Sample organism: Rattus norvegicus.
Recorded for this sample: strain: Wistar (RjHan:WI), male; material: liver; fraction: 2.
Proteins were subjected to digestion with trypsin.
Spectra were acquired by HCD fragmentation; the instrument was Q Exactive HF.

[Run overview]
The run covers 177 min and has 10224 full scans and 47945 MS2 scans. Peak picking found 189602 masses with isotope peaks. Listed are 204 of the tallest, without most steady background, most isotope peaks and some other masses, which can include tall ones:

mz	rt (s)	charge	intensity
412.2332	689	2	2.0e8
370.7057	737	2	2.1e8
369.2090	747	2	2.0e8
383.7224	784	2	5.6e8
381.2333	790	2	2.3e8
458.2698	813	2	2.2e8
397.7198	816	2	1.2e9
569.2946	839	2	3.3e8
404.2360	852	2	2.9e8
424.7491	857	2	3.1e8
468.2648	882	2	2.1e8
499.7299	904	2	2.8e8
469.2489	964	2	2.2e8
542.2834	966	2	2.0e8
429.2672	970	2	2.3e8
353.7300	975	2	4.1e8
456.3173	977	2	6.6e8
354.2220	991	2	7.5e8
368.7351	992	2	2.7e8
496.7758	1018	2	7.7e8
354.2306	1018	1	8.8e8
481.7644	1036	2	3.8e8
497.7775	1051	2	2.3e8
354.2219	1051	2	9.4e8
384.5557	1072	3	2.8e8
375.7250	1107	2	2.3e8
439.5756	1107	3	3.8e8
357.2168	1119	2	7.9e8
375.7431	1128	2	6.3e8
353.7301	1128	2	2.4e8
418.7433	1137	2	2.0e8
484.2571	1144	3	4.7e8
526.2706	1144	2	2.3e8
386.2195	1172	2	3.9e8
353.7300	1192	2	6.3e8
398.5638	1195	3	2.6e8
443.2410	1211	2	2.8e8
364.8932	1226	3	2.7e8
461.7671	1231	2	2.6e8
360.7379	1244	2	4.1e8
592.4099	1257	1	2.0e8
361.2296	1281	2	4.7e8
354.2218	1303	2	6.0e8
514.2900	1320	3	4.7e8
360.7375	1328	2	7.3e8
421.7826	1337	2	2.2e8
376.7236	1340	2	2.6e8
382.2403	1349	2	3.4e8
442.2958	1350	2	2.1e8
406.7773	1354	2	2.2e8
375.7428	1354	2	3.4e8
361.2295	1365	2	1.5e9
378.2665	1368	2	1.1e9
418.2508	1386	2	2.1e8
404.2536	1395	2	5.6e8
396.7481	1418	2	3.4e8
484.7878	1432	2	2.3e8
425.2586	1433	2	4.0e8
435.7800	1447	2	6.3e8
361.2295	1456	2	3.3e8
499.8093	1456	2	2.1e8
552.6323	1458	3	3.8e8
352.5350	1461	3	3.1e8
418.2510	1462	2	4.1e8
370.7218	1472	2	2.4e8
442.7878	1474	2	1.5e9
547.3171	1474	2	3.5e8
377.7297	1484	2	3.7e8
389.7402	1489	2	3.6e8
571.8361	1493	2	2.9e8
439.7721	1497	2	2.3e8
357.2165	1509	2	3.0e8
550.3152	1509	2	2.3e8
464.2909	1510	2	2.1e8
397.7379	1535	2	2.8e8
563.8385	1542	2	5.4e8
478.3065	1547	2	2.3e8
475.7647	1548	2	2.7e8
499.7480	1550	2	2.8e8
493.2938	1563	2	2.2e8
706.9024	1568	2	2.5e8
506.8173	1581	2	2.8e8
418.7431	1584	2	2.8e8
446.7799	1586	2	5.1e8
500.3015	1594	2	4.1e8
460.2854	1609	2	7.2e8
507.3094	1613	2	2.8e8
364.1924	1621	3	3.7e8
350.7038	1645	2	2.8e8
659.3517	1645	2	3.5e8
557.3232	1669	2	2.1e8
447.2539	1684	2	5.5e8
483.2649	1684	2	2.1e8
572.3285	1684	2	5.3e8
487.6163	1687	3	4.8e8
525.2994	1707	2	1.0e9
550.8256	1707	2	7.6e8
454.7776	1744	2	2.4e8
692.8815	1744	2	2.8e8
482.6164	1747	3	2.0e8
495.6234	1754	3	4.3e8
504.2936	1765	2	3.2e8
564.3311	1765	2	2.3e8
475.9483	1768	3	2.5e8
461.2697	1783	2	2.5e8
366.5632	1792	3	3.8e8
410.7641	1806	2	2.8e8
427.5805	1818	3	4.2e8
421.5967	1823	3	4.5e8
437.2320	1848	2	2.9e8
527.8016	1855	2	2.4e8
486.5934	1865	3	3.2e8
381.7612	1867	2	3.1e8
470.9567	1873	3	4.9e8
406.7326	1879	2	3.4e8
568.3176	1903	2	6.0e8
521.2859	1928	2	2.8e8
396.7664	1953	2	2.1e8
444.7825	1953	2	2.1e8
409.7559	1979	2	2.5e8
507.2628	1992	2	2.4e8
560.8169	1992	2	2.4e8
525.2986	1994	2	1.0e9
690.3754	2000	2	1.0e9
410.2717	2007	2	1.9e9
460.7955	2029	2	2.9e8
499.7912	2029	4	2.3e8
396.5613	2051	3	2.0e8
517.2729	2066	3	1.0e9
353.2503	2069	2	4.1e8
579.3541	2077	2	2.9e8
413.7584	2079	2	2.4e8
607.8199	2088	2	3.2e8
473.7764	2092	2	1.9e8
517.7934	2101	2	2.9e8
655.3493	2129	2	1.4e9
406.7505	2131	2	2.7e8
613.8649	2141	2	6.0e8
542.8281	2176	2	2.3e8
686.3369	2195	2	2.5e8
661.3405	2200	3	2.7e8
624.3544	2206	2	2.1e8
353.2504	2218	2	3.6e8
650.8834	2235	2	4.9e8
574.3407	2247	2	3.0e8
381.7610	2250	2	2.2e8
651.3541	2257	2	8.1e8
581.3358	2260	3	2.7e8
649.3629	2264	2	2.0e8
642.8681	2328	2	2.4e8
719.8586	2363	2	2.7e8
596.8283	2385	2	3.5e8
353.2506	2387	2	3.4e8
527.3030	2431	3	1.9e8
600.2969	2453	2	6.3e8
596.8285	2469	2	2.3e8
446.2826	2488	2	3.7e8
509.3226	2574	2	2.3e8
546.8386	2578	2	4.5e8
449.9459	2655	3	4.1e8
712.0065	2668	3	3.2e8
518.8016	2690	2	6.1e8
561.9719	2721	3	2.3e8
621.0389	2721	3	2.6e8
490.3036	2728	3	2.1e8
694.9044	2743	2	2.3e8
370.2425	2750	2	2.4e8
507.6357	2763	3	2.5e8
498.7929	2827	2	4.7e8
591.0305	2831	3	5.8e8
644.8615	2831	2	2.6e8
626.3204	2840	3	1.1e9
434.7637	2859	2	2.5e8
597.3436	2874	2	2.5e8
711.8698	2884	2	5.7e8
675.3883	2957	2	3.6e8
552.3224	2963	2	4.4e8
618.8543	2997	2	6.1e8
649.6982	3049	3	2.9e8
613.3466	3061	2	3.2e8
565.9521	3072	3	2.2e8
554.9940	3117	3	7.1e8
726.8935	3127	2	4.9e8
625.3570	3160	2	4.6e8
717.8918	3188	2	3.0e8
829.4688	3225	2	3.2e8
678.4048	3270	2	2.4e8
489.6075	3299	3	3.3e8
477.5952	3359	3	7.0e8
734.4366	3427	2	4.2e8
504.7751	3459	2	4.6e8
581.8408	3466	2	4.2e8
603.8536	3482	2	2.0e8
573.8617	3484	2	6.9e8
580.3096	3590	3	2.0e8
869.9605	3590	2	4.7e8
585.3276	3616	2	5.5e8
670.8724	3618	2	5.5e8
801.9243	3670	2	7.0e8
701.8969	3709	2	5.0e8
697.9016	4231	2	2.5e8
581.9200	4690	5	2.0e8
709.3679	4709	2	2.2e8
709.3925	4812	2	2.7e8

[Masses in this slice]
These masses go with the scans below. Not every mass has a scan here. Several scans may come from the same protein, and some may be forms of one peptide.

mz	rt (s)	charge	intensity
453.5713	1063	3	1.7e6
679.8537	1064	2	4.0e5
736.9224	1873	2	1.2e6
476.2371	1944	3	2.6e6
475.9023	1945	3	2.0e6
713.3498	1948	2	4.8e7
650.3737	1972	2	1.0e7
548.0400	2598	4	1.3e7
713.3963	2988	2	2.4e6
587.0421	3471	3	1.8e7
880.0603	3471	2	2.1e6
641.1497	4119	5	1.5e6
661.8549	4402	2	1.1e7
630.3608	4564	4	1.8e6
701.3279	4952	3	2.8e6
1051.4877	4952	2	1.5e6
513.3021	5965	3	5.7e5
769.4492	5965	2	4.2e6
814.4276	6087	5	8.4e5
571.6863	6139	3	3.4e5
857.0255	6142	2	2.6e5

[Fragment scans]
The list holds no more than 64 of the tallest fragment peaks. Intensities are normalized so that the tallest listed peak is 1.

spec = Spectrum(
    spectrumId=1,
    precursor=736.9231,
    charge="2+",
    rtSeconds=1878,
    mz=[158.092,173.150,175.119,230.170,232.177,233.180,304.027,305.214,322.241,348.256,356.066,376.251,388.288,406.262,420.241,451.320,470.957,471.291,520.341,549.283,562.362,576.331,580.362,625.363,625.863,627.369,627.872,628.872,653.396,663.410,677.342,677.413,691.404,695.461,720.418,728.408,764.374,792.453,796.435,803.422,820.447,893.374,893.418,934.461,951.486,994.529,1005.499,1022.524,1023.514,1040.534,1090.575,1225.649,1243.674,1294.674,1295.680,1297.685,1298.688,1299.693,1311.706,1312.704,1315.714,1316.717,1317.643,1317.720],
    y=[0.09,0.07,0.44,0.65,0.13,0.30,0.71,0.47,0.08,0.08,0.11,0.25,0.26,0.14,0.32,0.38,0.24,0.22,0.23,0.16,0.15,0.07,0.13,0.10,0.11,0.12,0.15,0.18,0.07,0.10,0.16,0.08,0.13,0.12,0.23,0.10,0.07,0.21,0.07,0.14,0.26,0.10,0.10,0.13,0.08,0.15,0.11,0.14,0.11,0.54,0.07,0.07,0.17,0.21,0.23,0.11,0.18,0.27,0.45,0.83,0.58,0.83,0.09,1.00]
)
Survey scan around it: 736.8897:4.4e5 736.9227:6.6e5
Proposed sequence: [+304.2071]-TREEMAK[+304.2071]
Match confidence: probable, 90%
Fragment ions: y(1) +K[+304.2071] at 451.320 | y(3) +MA at 653.396 | b(1) +[+304.2071]-T at 406.262 | b(2) +R at 562.362 | b(3) +E at 691.404 | b(4) +E at 820.447 | b(5) +M at 951.486 | b(6) +A at 1022.524 | b(4)-NH3 at 803.422 | b(5)-NH3 at 934.461 | b(6)-NH3 at 1005.499 | a(3) at 663.410 | a(4) at 792.453 | a(6) at 994.529 | precursor-NH3++ at 728.408 | intact tag at 305.214
Probable co-eluting peptide: [+304.2071]-DEQSEEK[+304.2071]/2 at m/z 736.89, with b(2) at 549.283 | y(2) at 580.362 | b(3) at 677.342 | b(4) at 764.374 | y(4) at 796.435 | b(5) at 893.418

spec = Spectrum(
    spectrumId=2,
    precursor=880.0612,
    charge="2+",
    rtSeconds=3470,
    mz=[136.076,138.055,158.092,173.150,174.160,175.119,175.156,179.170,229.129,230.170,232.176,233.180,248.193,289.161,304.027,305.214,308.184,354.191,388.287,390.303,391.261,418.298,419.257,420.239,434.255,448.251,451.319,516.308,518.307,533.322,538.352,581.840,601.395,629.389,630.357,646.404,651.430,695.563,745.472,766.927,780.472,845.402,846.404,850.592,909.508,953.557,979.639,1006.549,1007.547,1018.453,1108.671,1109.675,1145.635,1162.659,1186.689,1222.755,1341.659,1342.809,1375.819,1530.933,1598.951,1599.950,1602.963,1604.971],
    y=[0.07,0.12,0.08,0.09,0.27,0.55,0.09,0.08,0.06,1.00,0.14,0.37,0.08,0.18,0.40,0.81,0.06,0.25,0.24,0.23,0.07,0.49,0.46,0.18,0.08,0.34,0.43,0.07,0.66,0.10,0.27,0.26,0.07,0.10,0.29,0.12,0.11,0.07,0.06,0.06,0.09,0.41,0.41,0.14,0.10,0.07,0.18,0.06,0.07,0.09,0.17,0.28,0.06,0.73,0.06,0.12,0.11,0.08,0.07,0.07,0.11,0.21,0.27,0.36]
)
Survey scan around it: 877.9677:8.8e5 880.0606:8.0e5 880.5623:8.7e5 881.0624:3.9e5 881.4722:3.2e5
Proposed sequence: [+304.2071]-LK[+304.2071]EEISK[+304.2071]
Match confidence: likely, 80%
Fragment ions: y(1) +K[+304.2071] at 451.319 | y(2) +S at 538.352 | y(3) +I at 651.430 | y(4) +E at 780.472 | y(5) +E at 909.508 | b(1) +[+304.2071]-L at 418.298 | b(2) +K[+304.2071] at 850.592 | b(3) +E at 979.639 | b(4) +E at 1108.671 | b(6)-NH3++ at 646.404 | a(1) at 390.303 | intact tag at 305.214

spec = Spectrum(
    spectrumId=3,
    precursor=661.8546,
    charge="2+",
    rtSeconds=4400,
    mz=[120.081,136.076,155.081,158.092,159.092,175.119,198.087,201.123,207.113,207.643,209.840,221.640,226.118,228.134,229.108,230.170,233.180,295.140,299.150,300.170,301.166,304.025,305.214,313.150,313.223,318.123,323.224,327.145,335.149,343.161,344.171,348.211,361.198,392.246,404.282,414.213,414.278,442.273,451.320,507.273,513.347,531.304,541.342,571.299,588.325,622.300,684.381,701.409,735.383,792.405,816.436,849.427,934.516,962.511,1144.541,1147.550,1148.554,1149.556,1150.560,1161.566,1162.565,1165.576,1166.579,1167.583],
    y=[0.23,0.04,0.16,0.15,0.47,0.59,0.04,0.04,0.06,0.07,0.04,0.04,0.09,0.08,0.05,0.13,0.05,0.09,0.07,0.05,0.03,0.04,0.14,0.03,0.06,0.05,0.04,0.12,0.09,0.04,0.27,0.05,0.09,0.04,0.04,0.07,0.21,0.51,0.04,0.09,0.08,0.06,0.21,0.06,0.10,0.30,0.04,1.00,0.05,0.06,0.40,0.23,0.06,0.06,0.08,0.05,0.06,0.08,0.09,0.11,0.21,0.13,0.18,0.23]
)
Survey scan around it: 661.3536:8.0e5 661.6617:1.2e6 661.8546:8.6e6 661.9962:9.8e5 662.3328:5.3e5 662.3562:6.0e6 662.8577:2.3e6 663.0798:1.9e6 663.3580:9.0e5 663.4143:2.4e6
Proposed sequence: [+304.2071]-SDDIGGLWR
Match confidence: confident, 99%
Fragment ions: y(1) +R at 175.119 | y(2) +W at 361.198 | y(4) +GL at 531.304 | y(5) +G at 588.325 | y(6) +I at 701.409 | y(7) +D at 816.436 | b(1) +[+304.2071]-S at 392.246 | b(2) +D at 507.273 | b(3) +D at 622.300 | b(4) +I at 735.383 | b(5) +G at 792.405 | b(6) +G at 849.427 | b(7) +L at 962.511 | y(1)-NH3 at 158.092 | y(2)-NH3 at 344.171 | y(5)-NH3 at 571.299 | y(6)-NH3 at 684.381 | a(7) at 934.516 | int(IGG) at 228.134 | int(LW) at 300.170 | int(DIGG) at 343.161 | int(GGLW) at 414.213 | immonium W at 159.092 | intact tag at 305.214

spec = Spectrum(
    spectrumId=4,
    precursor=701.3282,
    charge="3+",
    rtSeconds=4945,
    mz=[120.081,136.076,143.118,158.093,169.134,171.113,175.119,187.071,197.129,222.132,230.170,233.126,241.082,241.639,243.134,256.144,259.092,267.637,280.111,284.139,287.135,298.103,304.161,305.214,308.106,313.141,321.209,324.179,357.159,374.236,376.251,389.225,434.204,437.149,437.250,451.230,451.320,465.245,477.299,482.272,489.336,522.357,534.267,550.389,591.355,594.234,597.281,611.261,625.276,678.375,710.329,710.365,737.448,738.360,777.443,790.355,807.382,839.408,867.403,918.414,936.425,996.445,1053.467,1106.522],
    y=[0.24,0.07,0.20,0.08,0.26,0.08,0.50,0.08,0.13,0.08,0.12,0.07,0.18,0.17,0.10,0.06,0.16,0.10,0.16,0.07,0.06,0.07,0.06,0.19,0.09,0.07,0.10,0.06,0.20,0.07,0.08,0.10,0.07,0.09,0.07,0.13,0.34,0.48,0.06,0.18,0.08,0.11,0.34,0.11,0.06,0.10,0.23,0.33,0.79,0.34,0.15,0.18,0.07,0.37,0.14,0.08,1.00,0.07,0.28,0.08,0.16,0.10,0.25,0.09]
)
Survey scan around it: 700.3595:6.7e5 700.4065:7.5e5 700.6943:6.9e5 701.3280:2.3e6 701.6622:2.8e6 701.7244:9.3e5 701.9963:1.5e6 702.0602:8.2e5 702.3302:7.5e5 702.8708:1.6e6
Proposed sequence: [+304.2071]-C[+57.0215]C[+57.0215]LEEGLEPVC[+57.0215]FER
Match confidence: confident, 99%
Fragment ions: y(1) +R at 175.119 | y(2) +E at 304.161 | y(3) +F at 451.230 | y(4) +C[+57.0215] at 611.261 | y(5) +V at 710.329 | y(6) +P at 807.382 | y(7) +E at 936.425 | y(9) +GL at 1106.522 | b(1) +[+304.2071]-C[+57.0215] at 465.245 | b(2) +C[+57.0215] at 625.276 | b(3) +L at 738.360 | b(4) +E at 867.403 | b(5) +E at 996.445 | b(6) +G at 1053.467 | y(1)-NH3 at 158.093 | y(2)-NH3 at 287.135 | y(3)-NH3 at 434.204 | y(4)-NH3 at 594.234 | y(6)-NH3 at 790.355 | y(7)-H2O at 918.414 | a(1) at 437.250 | a(2) at 597.281 | a(3) at 710.365 | a(4) at 839.408 | int(GL-CO) at 143.118 | int(PV-CO) at 169.134 | int(GL) at 171.113 | int(EG) at 187.071 | int(PV) at 197.129 | int(EE-H2O) at 241.082 | int(LE) at 243.134 | int(EE) at 259.092 | int(C[+57.0215]F-CO) at 280.111 | int(C[+57.0215]F) at 308.106 | int(PVC[+57.0215]) at 357.159 | int(C[+57.0215]FE) at 437.149 | immonium F at 120.081 | intact tag at 305.214

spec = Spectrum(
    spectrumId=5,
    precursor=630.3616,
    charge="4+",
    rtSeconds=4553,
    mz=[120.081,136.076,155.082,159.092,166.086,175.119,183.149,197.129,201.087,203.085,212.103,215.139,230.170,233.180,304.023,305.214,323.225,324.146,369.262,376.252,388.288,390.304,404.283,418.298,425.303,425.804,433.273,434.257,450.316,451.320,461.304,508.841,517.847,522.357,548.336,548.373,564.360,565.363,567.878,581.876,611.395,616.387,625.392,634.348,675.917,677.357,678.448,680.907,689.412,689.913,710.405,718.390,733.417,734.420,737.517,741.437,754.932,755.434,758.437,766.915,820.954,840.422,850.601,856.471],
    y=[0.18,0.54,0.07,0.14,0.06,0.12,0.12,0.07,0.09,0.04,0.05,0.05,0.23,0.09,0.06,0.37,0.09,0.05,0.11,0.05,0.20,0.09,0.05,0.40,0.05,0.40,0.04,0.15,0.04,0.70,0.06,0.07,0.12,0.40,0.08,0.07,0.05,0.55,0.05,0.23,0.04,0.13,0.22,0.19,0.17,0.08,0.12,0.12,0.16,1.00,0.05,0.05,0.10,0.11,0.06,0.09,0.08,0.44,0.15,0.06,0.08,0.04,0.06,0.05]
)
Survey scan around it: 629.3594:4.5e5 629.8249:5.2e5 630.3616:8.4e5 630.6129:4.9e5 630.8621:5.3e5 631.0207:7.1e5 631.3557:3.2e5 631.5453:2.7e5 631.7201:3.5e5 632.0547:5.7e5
Proposed sequence: [+304.2071]-K[+304.2071]LPSQSEMMAEINK[+304.2071]
Match confidence: confident, 99%
Fragment ions: y(1) +K[+304.2071] at 451.320 | y(2) +N at 565.363 | y(3) +I at 678.448 | b(1) +[+304.2071]-K[+304.2071] at 737.517 | b(1)++ at 369.262 | b(2) +L at 850.601 | b(2)++ at 425.804 | b(4)++ +PS at 517.847 | b(5)++ +Q at 581.876 | b(6)++ +S at 625.392 | b(7)++ +E at 689.913 | b(8)++ +M at 755.434 | b(9)++ +M at 820.954 | b(10)++ +A at 856.471 | y(2)-NH3 at 548.336 | b(4)-H2O++ at 508.841 | b(6)-H2O++ at 616.387 | b(7)-H2O++ at 680.907 | int(AE) at 201.087 | int(MA) at 203.085 | intact tag at 305.214

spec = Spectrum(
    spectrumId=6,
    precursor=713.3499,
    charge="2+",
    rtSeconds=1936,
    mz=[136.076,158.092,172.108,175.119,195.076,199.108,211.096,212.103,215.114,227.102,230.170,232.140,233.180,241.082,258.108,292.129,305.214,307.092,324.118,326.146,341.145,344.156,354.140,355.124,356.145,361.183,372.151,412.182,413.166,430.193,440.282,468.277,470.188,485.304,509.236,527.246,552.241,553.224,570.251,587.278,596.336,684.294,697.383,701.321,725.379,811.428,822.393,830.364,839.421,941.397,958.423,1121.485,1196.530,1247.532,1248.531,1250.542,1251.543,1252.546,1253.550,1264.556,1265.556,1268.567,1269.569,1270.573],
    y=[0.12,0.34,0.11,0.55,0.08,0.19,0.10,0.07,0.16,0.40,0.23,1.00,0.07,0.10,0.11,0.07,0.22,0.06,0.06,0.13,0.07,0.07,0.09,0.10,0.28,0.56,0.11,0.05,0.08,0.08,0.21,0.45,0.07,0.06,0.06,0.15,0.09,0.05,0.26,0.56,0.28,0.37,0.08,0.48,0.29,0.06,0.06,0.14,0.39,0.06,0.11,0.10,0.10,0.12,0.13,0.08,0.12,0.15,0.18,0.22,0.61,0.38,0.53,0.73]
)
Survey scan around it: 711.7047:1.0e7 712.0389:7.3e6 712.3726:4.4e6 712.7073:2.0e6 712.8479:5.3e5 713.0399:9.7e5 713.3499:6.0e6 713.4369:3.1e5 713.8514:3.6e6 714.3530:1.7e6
Proposed sequence: [+304.2071]-YQENPEEGR
Match confidence: confident, 99%
Fragment ions: y(1) +R at 175.119 | y(2) +G at 232.140 | y(3) +E at 361.183 | y(5) +PE at 587.278 | y(6) +N at 701.321 | y(7) +E at 830.364 | y(8) +Q at 958.423 | b(1) +[+304.2071]-Y at 468.277 | b(2) +Q at 596.336 | b(3) +E at 725.379 | b(4) +N at 839.421 | y(1)-NH3 at 158.092 | y(2)-NH3 at 215.114 | y(3)-NH3 at 344.156 | y(5)-NH3 at 570.251 | y(6)-NH3 at 684.294 | y(8)-NH3 at 941.397 | b(4)-NH3 at 822.393 | a(1) at 440.282 | a(3) at 697.383 | a(4) at 811.428 | int(PE-CO) at 199.108 | int(NP) at 212.103 | int(PE) at 227.102 | int(QE) at 258.108 | int(ENP) at 341.145 | int(QEN-H2O) at 354.140 | int(PEE) at 356.145 | int(QEN) at 372.151 | int(PEEG) at 413.166 | int(ENPE) at 470.188 | immonium Y at 136.076 | intact tag at 305.214

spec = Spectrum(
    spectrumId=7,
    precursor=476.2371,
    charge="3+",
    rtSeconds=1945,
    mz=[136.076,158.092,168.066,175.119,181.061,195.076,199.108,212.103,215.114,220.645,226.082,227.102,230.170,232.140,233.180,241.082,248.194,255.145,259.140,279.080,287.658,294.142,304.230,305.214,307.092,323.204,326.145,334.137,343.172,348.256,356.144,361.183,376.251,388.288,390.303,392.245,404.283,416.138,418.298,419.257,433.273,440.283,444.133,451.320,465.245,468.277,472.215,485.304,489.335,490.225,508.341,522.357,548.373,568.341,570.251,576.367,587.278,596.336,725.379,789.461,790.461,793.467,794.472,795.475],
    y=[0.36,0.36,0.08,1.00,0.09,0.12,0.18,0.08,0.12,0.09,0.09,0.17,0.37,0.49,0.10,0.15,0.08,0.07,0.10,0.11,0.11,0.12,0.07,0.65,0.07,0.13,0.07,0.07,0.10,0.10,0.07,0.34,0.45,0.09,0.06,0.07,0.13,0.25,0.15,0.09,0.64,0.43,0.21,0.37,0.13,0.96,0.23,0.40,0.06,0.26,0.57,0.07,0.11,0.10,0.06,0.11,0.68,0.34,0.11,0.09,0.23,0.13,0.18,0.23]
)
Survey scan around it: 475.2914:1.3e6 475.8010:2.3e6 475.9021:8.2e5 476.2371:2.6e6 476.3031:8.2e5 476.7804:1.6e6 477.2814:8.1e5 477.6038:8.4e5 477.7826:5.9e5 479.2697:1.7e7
Proposed sequence: [+304.2071]-YQENPEEGR at M+1
Match confidence: confident, 99%
Fragment ions: y(1) +R at 175.119 | y(2) +G at 232.140 | y(3) +E at 361.183 | y(4) +E at 490.225 | y(5) +P at 587.278 | y(5)++ at 294.142 | b(1) +[+304.2071]-Y at 468.277 | b(2) +Q at 596.336 | b(3) +E at 725.379 | y(1)-NH3 at 158.092 | y(2)-NH3 at 215.114 | y(3)-H2O at 343.172 | y(4)-H2O at 472.215 | y(5)-NH3 at 570.251 | a(1) at 440.283 | a(2) at 568.341 | int(PE-CO) at 199.108 | int(NP) at 212.103 | int(PE) at 227.102 | int(PEE) at 356.144 | immonium Y at 136.076 | intact tag at 305.214

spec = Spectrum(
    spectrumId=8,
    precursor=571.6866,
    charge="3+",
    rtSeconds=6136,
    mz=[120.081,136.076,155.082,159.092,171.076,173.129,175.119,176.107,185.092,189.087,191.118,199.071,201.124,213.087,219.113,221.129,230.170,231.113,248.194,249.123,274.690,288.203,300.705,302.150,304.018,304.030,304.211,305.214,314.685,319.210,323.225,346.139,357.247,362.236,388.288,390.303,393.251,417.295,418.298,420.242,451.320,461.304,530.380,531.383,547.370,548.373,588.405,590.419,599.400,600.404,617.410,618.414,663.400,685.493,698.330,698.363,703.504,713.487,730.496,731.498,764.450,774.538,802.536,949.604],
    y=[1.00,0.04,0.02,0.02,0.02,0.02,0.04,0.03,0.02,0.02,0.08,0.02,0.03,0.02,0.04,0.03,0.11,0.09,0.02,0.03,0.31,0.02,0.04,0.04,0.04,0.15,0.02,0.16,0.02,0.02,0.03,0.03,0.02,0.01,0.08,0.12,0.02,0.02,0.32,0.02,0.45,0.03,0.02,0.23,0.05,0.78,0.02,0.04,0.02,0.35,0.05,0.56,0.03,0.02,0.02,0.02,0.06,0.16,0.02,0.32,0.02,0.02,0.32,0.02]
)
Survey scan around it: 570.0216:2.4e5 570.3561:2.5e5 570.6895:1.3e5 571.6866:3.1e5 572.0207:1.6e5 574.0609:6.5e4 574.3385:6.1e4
Proposed sequence: [+304.2071]-LLSLAFTDPK[+304.2071]
Match confidence: confident, 99%
Fragment ions: y(1) +K[+304.2071] at 451.320 | y(2) +P at 548.373 | y(2)++ at 274.690 | y(3) +D at 663.400 | y(4) +T at 764.450 | b(1) +[+304.2071]-L at 418.298 | b(2) +L at 531.383 | b(3) +S at 618.414 | b(4) +L at 731.498 | b(5) +A at 802.536 | b(6) +F at 949.604 | b(3)-H2O at 600.404 | b(4)-H2O at 713.487 | a(1) at 390.303 | a(3) at 590.419 | a(4) at 703.504 | a(5) at 774.538 | int(LS-CO) at 173.129 | int(DP-CO) at 185.092 | int(AF-CO) at 191.118 | int(LS) at 201.124 | int(DP) at 213.087 | int(AF) at 219.113 | int(FT-CO) at 221.129 | int(FT-H2O) at 231.113 | int(FT) at 249.123 | immonium F at 120.081 | intact tag at 305.214

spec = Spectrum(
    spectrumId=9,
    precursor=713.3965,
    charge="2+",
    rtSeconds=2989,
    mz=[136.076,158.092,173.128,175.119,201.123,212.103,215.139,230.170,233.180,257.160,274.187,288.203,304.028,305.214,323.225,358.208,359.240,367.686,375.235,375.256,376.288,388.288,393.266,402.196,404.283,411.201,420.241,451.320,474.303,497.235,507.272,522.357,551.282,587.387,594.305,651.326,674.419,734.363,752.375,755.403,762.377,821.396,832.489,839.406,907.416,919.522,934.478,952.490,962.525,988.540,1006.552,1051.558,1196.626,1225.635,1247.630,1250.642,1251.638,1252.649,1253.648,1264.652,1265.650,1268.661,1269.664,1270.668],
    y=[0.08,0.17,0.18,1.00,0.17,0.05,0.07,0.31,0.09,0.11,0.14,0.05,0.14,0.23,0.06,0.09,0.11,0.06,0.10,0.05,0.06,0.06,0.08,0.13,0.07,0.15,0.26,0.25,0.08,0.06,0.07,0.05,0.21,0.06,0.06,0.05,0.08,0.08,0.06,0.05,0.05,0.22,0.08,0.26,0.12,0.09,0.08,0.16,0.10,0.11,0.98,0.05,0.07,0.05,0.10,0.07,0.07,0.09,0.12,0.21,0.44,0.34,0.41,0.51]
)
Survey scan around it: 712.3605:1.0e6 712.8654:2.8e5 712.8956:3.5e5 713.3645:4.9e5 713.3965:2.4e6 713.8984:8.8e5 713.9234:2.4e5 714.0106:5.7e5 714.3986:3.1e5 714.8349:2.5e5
Proposed sequence: [+304.2071]-DSSGTSLVTVR
Match confidence: confident, 99%
Fragment ions: y(1) +R at 175.119 | y(2) +V at 274.187 | y(3) +T at 375.235 | y(4) +V at 474.303 | y(5) +L at 587.387 | y(6) +S at 674.419 | y(8) +GT at 832.489 | y(9) +S at 919.522 | y(10) +S at 1006.552 | b(1) +[+304.2071]-D at 420.241 | b(2) +S at 507.272 | b(3) +S at 594.305 | b(4) +G at 651.326 | b(5) +T at 752.375 | b(6) +S at 839.406 | b(7) +L at 952.490 | b(8) +V at 1051.558 | y(1)-NH3 at 158.092 | y(2)-NH3 at 257.160 | y(3)-NH3 at 358.208 | y(10)-H2O at 988.540 | b(5)-H2O at 734.363 | b(6)-H2O at 821.396 | b(7)-H2O at 934.478 | int(SL-CO) at 173.128 | int(SL) at 201.123 | intact tag at 305.214

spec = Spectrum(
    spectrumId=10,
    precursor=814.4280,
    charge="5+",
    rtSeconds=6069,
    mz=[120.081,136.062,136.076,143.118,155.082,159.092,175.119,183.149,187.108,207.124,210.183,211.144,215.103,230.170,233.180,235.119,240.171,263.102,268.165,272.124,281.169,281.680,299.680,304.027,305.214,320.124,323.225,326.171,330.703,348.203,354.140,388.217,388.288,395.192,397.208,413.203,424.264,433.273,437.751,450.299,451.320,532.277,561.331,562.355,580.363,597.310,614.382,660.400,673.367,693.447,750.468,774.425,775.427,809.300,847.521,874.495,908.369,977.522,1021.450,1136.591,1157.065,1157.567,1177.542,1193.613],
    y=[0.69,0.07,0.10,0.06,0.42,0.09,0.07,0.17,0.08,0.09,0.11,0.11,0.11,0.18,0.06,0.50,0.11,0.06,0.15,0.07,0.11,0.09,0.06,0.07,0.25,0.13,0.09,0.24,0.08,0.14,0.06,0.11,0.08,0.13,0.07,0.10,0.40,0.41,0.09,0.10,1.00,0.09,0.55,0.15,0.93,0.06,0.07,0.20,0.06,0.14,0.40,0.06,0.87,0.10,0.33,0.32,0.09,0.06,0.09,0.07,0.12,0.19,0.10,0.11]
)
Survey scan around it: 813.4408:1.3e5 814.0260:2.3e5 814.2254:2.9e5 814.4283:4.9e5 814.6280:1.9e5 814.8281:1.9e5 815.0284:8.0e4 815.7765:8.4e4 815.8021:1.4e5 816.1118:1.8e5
Proposed sequence: [+304.2071]-QQVDVFDGVLVC[+57.0215]TGHHTDPHLPLDSFPGIEK[+304.2071] at M+2
Match confidence: probable, 90%
Fragment ions: y(1) +K[+304.2071] at 451.320 | y(2) +E at 580.363 | y(3) +I at 693.447 | y(4) +G at 750.468 | y(5) +P at 847.521 | y(5)++ at 424.264 | b(1) +[+304.2071]-Q at 433.273 | b(2) +Q at 561.331 | b(3) +V at 660.400 | b(4) +D at 775.427 | b(5) +V at 874.495 | b(7) +FD at 1136.591 | b(8) +G at 1193.613 | b(18)++ at 1157.065 | y(2)-H2O at 562.355 | y(2)-H2O++ at 281.680 | int(PG) at 155.082 | int(LP-CO) at 183.149 | int(VD-CO) at 187.108 | int(PH-CO) at 207.124 | int(LP) at 211.144 | int(VD) at 215.103 | int(PH) at 235.119 | int(FD) at 263.102 | int(PGI) at 268.165 | int(DGV) at 272.124 | int(FDG) at 320.124 | int(PLD) at 326.171 | int(PHL) at 348.203 | int(HTD) at 354.140 | int(PGIE) at 397.208 | int(PLDS) at 413.203 | int(PHLPLD) at 673.367 | immonium F at 120.081 | intact tag at 305.214 | b(18)++ isotope at 1157.567

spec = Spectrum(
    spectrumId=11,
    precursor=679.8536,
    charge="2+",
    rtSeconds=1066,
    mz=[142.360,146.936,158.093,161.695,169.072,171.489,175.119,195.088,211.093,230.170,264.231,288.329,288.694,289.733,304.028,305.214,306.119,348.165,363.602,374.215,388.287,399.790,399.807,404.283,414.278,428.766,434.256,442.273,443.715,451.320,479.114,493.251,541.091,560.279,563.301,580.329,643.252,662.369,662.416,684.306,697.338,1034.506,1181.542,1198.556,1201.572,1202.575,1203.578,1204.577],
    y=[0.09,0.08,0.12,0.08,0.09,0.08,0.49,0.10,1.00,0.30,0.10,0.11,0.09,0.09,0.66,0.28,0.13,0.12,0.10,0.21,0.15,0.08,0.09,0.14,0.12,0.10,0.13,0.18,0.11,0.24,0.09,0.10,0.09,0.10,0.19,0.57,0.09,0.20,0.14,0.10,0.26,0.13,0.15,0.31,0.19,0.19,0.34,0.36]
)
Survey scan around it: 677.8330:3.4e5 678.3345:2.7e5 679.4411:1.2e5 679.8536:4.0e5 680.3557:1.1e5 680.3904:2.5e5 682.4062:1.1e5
Proposed sequence: [+304.2071]-EEVHGEAQR
Match confidence: confident, 99%
Fragment ions: y(1) +R at 175.119 | y(3) +AQ at 374.215 | y(5) +GE at 560.279 | y(6) +H at 697.338 | b(1) +[+304.2071]-E at 434.256 | b(2) +E at 563.301 | b(3) +V at 662.369 | b(6)++ +HGE at 493.251 | y(1)-NH3 at 158.093 | intact tag at 305.214

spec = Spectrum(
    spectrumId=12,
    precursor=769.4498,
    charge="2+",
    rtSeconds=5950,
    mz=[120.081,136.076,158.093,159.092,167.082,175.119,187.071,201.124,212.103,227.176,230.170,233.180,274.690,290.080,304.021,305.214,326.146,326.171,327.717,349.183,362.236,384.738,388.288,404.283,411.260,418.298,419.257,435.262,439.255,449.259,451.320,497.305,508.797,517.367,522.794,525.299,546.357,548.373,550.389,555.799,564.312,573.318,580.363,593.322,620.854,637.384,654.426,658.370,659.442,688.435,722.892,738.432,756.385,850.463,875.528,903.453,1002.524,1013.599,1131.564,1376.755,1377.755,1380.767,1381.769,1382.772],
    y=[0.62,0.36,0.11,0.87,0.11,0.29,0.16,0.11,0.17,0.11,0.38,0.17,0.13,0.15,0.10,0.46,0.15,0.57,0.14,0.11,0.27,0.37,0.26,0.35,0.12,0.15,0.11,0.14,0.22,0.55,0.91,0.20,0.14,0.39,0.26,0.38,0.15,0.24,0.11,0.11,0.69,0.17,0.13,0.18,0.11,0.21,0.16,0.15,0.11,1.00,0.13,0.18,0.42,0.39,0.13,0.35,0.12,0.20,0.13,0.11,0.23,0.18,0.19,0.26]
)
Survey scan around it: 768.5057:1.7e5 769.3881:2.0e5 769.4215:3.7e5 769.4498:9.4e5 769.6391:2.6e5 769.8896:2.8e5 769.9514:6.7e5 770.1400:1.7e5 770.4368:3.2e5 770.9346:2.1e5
Proposed sequence: [+304.2071]-GYPIDILLSSR
Match confidence: confident, 99%
Fragment ions: y(1) +R at 175.119 | y(3) +SS at 349.183 | y(6) +ILL at 688.435 | y(9) +PID at 1013.599 | b(1) +[+304.2071]-G at 362.236 | b(2) +Y at 525.299 | b(5) +PID at 850.463 | y(1)-NH3 at 158.093 | a(2) at 497.305 | immonium Y at 136.076 | intact tag at 305.214
Probable co-eluting peptide: [+304.2071]-NSSYFVEWIPNNVK[+304.2071]/3 at m/z 769.09, with y(1) at 451.320 | y(2) at 550.389 | b(3) at 593.322 | b(4) at 756.385 | y(5) at 875.528 | b(5) at 903.453 | b(6) at 1002.524 | b(7) at 1131.564

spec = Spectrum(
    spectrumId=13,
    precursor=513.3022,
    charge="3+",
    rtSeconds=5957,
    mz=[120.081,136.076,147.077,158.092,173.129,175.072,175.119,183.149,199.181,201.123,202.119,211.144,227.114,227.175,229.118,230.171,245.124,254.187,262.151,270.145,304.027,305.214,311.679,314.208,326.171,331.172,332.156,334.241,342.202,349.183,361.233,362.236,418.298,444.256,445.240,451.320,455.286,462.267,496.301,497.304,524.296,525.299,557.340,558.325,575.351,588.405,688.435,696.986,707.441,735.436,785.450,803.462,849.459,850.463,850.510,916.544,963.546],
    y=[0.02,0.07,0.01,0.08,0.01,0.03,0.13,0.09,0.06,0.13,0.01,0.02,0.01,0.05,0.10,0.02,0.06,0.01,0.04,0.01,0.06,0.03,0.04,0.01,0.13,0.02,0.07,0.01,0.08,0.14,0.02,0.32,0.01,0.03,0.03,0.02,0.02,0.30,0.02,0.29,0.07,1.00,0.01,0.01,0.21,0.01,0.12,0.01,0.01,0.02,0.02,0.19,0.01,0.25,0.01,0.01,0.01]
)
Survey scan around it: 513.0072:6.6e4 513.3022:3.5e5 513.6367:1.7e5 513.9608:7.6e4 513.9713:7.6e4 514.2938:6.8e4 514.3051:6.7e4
Same neutral mass as scan 12, in a different charge state and at about the same time. Shared peaks include that scan's b(1), b(2), b(5), y(1), y(3) and y(6).
Proposed sequence: [+304.2071]-GYPIDILLSSR
Match confidence: confident, 99%
Fragment ions: y(1) +R at 175.119 | y(2) +S at 262.151 | y(3) +S at 349.183 | y(4) +L at 462.267 | y(5) +L at 575.351 | y(6) +I at 688.435 | y(7) +D at 803.462 | y(8) +I at 916.544 | b(1) +[+304.2071]-G at 362.236 | b(2) +Y at 525.299 | b(4) +PI at 735.436 | b(5) +D at 850.463 | b(6) +I at 963.546 | y(1)-NH3 at 158.092 | y(2)-NH3 at 245.124 | y(3)-H2O at 331.172 | y(3)-NH3 at 332.156 | y(4)-H2O at 444.256 | y(4)-NH3 at 445.240 | y(5)-H2O at 557.340 | y(5)-NH3 at 558.325 | y(7)-H2O at 785.450 | a(1) at 334.241 | a(2) at 497.304 | a(4) at 707.441 | int(SS-CO) at 147.077 | int(LS-CO) at 173.129 | int(SS) at 175.072 | int(PI-CO) at 183.149 | int(IL-CO) at 199.181 | int(LS) at 201.123 | int(PI) at 211.144 | int(IL) at 227.175 | int(ID) at 229.118 | int(LLS) at 314.208 | int(PID) at 326.171 | int(IDI) at 342.202 | int(IDIL) at 455.286 | immonium Y at 136.076 | intact tag at 305.214

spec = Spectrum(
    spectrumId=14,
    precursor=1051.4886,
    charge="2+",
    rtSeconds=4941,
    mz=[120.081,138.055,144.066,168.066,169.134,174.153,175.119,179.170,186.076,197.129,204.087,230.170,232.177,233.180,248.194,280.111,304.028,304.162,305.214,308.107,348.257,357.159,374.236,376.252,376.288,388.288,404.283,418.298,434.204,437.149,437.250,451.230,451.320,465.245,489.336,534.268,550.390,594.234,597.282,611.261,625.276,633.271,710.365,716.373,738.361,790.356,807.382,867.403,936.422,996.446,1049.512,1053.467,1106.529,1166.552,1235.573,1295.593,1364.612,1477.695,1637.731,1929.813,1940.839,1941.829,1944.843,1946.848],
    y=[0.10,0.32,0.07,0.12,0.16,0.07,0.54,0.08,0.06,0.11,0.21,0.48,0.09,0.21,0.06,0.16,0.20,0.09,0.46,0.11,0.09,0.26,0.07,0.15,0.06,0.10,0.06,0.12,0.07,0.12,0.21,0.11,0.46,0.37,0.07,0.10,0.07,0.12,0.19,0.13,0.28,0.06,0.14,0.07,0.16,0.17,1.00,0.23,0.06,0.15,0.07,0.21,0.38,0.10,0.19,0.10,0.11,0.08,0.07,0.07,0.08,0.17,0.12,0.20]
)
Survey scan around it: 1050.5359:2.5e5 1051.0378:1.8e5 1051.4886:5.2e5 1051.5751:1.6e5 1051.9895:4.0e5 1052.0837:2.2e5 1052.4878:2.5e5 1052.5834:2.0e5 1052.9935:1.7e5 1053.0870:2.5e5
Same neutral mass as scan 4, at another charge and at about the same time. Shared peaks include that scan's b(6), y(1), y(2), y(3), y(4), y(6), y(7) and y(9).
Proposed sequence: [+304.2071]-C[+57.0215]C[+57.0215]LEEGLEPVC[+57.0215]FER
Match confidence: confident, 99%
Fragment ions: y(1) +R at 175.119 | y(2) +E at 304.162 | y(3) +F at 451.230 | y(4) +C[+57.0215] at 611.261 | y(6) +PV at 807.382 | y(7) +E at 936.422 | y(8) +L at 1049.512 | y(9) +G at 1106.529 | y(10) +E at 1235.573 | y(11) +E at 1364.612 | y(12) +L at 1477.695 | y(13) +C[+57.0215] at 1637.731 | b(1) +[+304.2071]-C[+57.0215] at 465.245 | b(2) +C[+57.0215] at 625.276 | b(3) +L at 738.361 | b(4) +E at 867.403 | b(5) +E at 996.446 | b(6) +G at 1053.467 | b(7) +L at 1166.552 | b(8) +E at 1295.593 | y(3)-NH3 at 434.204 | y(4)-NH3 at 594.234 | y(6)-NH3 at 790.356 | a(1) at 437.250 | a(2) at 597.282 | a(3) at 710.365 | int(PV-CO) at 169.134 | int(PV) at 197.129 | int(C[+57.0215]F-CO) at 280.111 | int(C[+57.0215]F) at 308.107 | int(PVC[+57.0215]) at 357.159 | int(C[+57.0215]FE) at 437.149 | int(PVC[+57.0215]FE) at 633.271 | immonium F at 120.081 | intact tag at 305.214

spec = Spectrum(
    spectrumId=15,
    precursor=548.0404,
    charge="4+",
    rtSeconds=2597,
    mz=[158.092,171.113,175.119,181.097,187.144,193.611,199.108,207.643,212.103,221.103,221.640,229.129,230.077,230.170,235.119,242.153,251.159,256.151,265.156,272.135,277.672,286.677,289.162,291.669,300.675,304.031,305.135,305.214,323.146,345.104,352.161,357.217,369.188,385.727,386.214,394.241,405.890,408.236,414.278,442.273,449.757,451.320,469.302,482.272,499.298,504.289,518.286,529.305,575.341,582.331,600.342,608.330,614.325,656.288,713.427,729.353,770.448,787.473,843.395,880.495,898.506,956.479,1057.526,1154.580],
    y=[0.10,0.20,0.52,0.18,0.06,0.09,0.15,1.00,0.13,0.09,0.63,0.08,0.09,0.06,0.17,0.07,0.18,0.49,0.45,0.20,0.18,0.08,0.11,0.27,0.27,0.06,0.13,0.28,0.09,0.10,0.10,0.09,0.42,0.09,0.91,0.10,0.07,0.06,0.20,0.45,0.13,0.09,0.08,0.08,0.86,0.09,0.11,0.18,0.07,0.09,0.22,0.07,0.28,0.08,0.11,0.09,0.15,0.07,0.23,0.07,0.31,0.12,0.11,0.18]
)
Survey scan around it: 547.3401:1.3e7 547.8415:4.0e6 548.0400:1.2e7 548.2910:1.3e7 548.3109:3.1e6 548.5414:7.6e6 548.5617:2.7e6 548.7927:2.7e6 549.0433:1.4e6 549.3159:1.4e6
Proposed sequence: [+304.2071]-HSALGQHPTINDDLPNR
Match confidence: confident, 99%
Fragment ions: y(1) +R at 175.119 | y(2) +N at 289.162 | y(3) +P at 386.214 | y(3)++ at 193.611 | y(4) +L at 499.298 | y(5) +D at 614.325 | y(6) +D at 729.353 | y(7) +N at 843.395 | y(8) +I at 956.479 | y(9) +T at 1057.526 | y(10) +P at 1154.580 | b(1) +[+304.2071]-H at 442.273 | b(1)++ at 221.640 | b(2) +S at 529.305 | b(2)++ at 265.156 | b(3) +A at 600.342 | b(3)++ at 300.675 | b(4) +L at 713.427 | b(4)++ at 357.217 | b(5) +G at 770.448 | b(5)++ at 385.727 | b(6) +Q at 898.506 | b(6)++ at 449.757 | b(7)++ +H at 518.286 | y(1)-NH3 at 158.092 | y(2)-NH3 at 272.135 | y(3)-NH3 at 369.188 | y(4)-NH3 at 482.272 | b(2)-H2O++ at 256.151 | b(3)-H2O at 582.331 | b(3)-H2O++ at 291.669 | b(6)-H2O at 880.495 | b(9)-H2O++ at 608.330 | a(1) at 414.278 | int(LG) at 171.113 | int(PT-H2O) at 181.097 | int(PT) at 199.108 | int(PN) at 212.103 | int(ND) at 230.077 | int(HP) at 235.119 | int(GQH) at 323.146 | int(NDD) at 345.104 | int(PTINDD) at 656.288 | intact tag at 305.214

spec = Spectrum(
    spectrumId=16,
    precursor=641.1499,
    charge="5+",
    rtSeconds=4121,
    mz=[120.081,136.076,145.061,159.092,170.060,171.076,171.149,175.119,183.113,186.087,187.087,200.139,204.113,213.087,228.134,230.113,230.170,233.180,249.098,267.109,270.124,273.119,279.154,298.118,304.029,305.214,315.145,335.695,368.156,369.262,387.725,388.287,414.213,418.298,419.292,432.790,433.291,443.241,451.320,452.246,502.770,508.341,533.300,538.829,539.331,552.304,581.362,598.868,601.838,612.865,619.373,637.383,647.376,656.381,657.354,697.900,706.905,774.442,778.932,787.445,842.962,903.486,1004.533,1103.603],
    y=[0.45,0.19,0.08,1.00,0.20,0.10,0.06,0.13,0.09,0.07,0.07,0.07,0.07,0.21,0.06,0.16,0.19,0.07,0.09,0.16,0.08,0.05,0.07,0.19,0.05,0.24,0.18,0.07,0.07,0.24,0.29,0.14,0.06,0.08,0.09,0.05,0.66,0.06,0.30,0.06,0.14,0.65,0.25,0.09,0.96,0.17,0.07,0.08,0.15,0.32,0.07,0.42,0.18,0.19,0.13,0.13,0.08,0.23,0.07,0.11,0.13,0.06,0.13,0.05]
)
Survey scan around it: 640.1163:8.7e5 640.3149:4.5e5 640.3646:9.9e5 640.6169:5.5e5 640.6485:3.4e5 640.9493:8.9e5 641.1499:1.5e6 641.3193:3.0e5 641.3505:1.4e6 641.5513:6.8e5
Proposed sequence: [+304.2071]-K[+304.2071]QPDFSTSGQWQVVTEHEGK[+304.2071] at M+1
Match confidence: confident, 99%
Fragment ions: y(1) +K[+304.2071] at 451.320 | y(2) +G at 508.341 | y(3) +E at 637.383 | y(4) +H at 774.442 | y(4)++ at 387.725 | y(5) +E at 903.486 | y(5)++ at 452.246 | y(6) +T at 1004.533 | y(6)++ at 502.770 | y(7) +V at 1103.603 | y(7)++ at 552.304 | y(8)++ +V at 601.838 | b(1)++ +[+304.2071]-K[+304.2071] at 369.262 | b(2)++ +Q at 433.291 | b(4)++ +PD at 539.331 | b(5)++ +F at 612.865 | b(6)++ +S at 656.381 | b(7)++ +T at 706.905 | b(9)++ +SG at 778.932 | b(10)++ +Q at 842.962 | y(3)-H2O at 619.373 | y(5)-H2O++ at 443.241 | y(9)-NH3++ at 657.354 | b(6)-H2O++ at 647.376 | b(7)-H2O++ at 697.900 | int(SG) at 145.061 | int(GQ) at 186.087 | int(QV-CO) at 200.139 | int(PD) at 213.087 | int(QV) at 228.134 | int(EH-H2O) at 249.098 | int(EH) at 267.109 | int(SGQ) at 273.119 | int(QW) at 315.145 | int(TEH) at 368.156 | int(WQV) at 414.213 | immonium F at 120.081 | immonium W at 159.092 | intact tag at 305.214

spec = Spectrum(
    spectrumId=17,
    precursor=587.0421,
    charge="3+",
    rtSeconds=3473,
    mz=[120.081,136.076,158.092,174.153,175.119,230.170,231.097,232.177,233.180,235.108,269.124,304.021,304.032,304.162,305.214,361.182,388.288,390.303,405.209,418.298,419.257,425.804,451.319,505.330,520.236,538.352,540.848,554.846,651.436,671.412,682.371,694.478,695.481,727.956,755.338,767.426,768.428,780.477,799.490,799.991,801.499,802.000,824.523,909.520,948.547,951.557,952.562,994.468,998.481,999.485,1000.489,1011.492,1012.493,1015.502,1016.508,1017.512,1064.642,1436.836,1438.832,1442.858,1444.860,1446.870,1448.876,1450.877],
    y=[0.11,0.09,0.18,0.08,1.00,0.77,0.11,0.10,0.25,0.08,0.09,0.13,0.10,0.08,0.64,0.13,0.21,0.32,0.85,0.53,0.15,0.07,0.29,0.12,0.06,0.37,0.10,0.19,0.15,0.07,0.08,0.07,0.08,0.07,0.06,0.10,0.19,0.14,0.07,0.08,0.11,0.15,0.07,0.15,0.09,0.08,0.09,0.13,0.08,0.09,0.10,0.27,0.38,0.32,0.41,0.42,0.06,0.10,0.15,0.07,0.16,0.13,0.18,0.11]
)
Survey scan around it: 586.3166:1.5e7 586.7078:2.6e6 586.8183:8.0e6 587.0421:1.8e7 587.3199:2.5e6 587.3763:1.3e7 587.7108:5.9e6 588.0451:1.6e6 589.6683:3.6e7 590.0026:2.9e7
Proposed sequence: [+304.2071]-LK[+304.2071]EEISK[+304.2071]
Match confidence: probable, 90%
Fragment ions: y(1) +K[+304.2071] at 451.319 | y(2) +S at 538.352 | y(3) +I at 651.436 | y(4) +E at 780.477 | y(5) +E at 909.520 | y(6)++ +K[+304.2071] at 671.412 | b(1) +[+304.2071]-L at 418.298 | b(2)++ +K[+304.2071] at 425.804 | b(4)++ +EE at 554.846 | a(1) at 390.303 | intact tag at 305.214

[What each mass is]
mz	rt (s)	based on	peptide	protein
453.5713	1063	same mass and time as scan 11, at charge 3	[+304.2071]-EEVHGEAQR	Ecpas
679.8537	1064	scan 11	[+304.2071]-EEVHGEAQR	Ecpas
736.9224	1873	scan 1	[+304.2071]-TREEMAK[+304.2071]	Fmo5
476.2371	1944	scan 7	[+304.2071]-YQENPEEGR at M+1	a variant or close relative of Fmo5
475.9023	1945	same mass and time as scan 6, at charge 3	[+304.2071]-YQENPEEGR	a variant or close relative of Fmo5
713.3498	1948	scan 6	[+304.2071]-YQENPEEGR	a variant or close relative of Fmo5
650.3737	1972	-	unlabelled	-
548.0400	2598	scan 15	[+304.2071]-HSALGQHPTINDDLPNR	Fmo5
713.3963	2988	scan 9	[+304.2071]-DSSGTSLVTVR	Fmo5
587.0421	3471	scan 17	[+304.2071]-LK[+304.2071]EEISK[+304.2071]	-
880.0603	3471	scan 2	[+304.2071]-LK[+304.2071]EEISK[+304.2071] (uncertain)	-
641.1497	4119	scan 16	[+304.2071]-K[+304.2071]QPDFSTSGQWQVVTEHEGK[+304.2071] at M+1	Fmo5
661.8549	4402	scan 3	[+304.2071]-SDDIGGLWR	Fmo5
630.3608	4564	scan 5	[+304.2071]-K[+304.2071]LPSQSEMMAEINK[+304.2071]	Fmo5
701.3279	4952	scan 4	[+304.2071]-C[+57.0215]C[+57.0215]LEEGLEPVC[+57.0215]FER	Fmo5
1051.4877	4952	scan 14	[+304.2071]-C[+57.0215]C[+57.0215]LEEGLEPVC[+57.0215]FER	Fmo5
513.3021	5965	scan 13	[+304.2071]-GYPIDILLSSR	Fmo5
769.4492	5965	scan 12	[+304.2071]-GYPIDILLSSR	Fmo5
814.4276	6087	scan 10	[+304.2071]-QQVDVFDGVLVC[+57.0215]TGHHTDPHLPLDSFPGIEK[+304.2071] at M+2	Fmo5
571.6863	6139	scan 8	[+304.2071]-LLSLAFTDPK[+304.2071]	Fmo5
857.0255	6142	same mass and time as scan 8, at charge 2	[+304.2071]-LLSLAFTDPK[+304.2071]	Fmo5

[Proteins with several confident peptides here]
- Scans 1, 3, 4, 5, 6, 7, 8, 9, 10, 12, 13, 14, 15 and 16: 11 peptides of Flavin-containing monooxygenase 5 (Fmo5, Q8K4C0) or of its close relatives.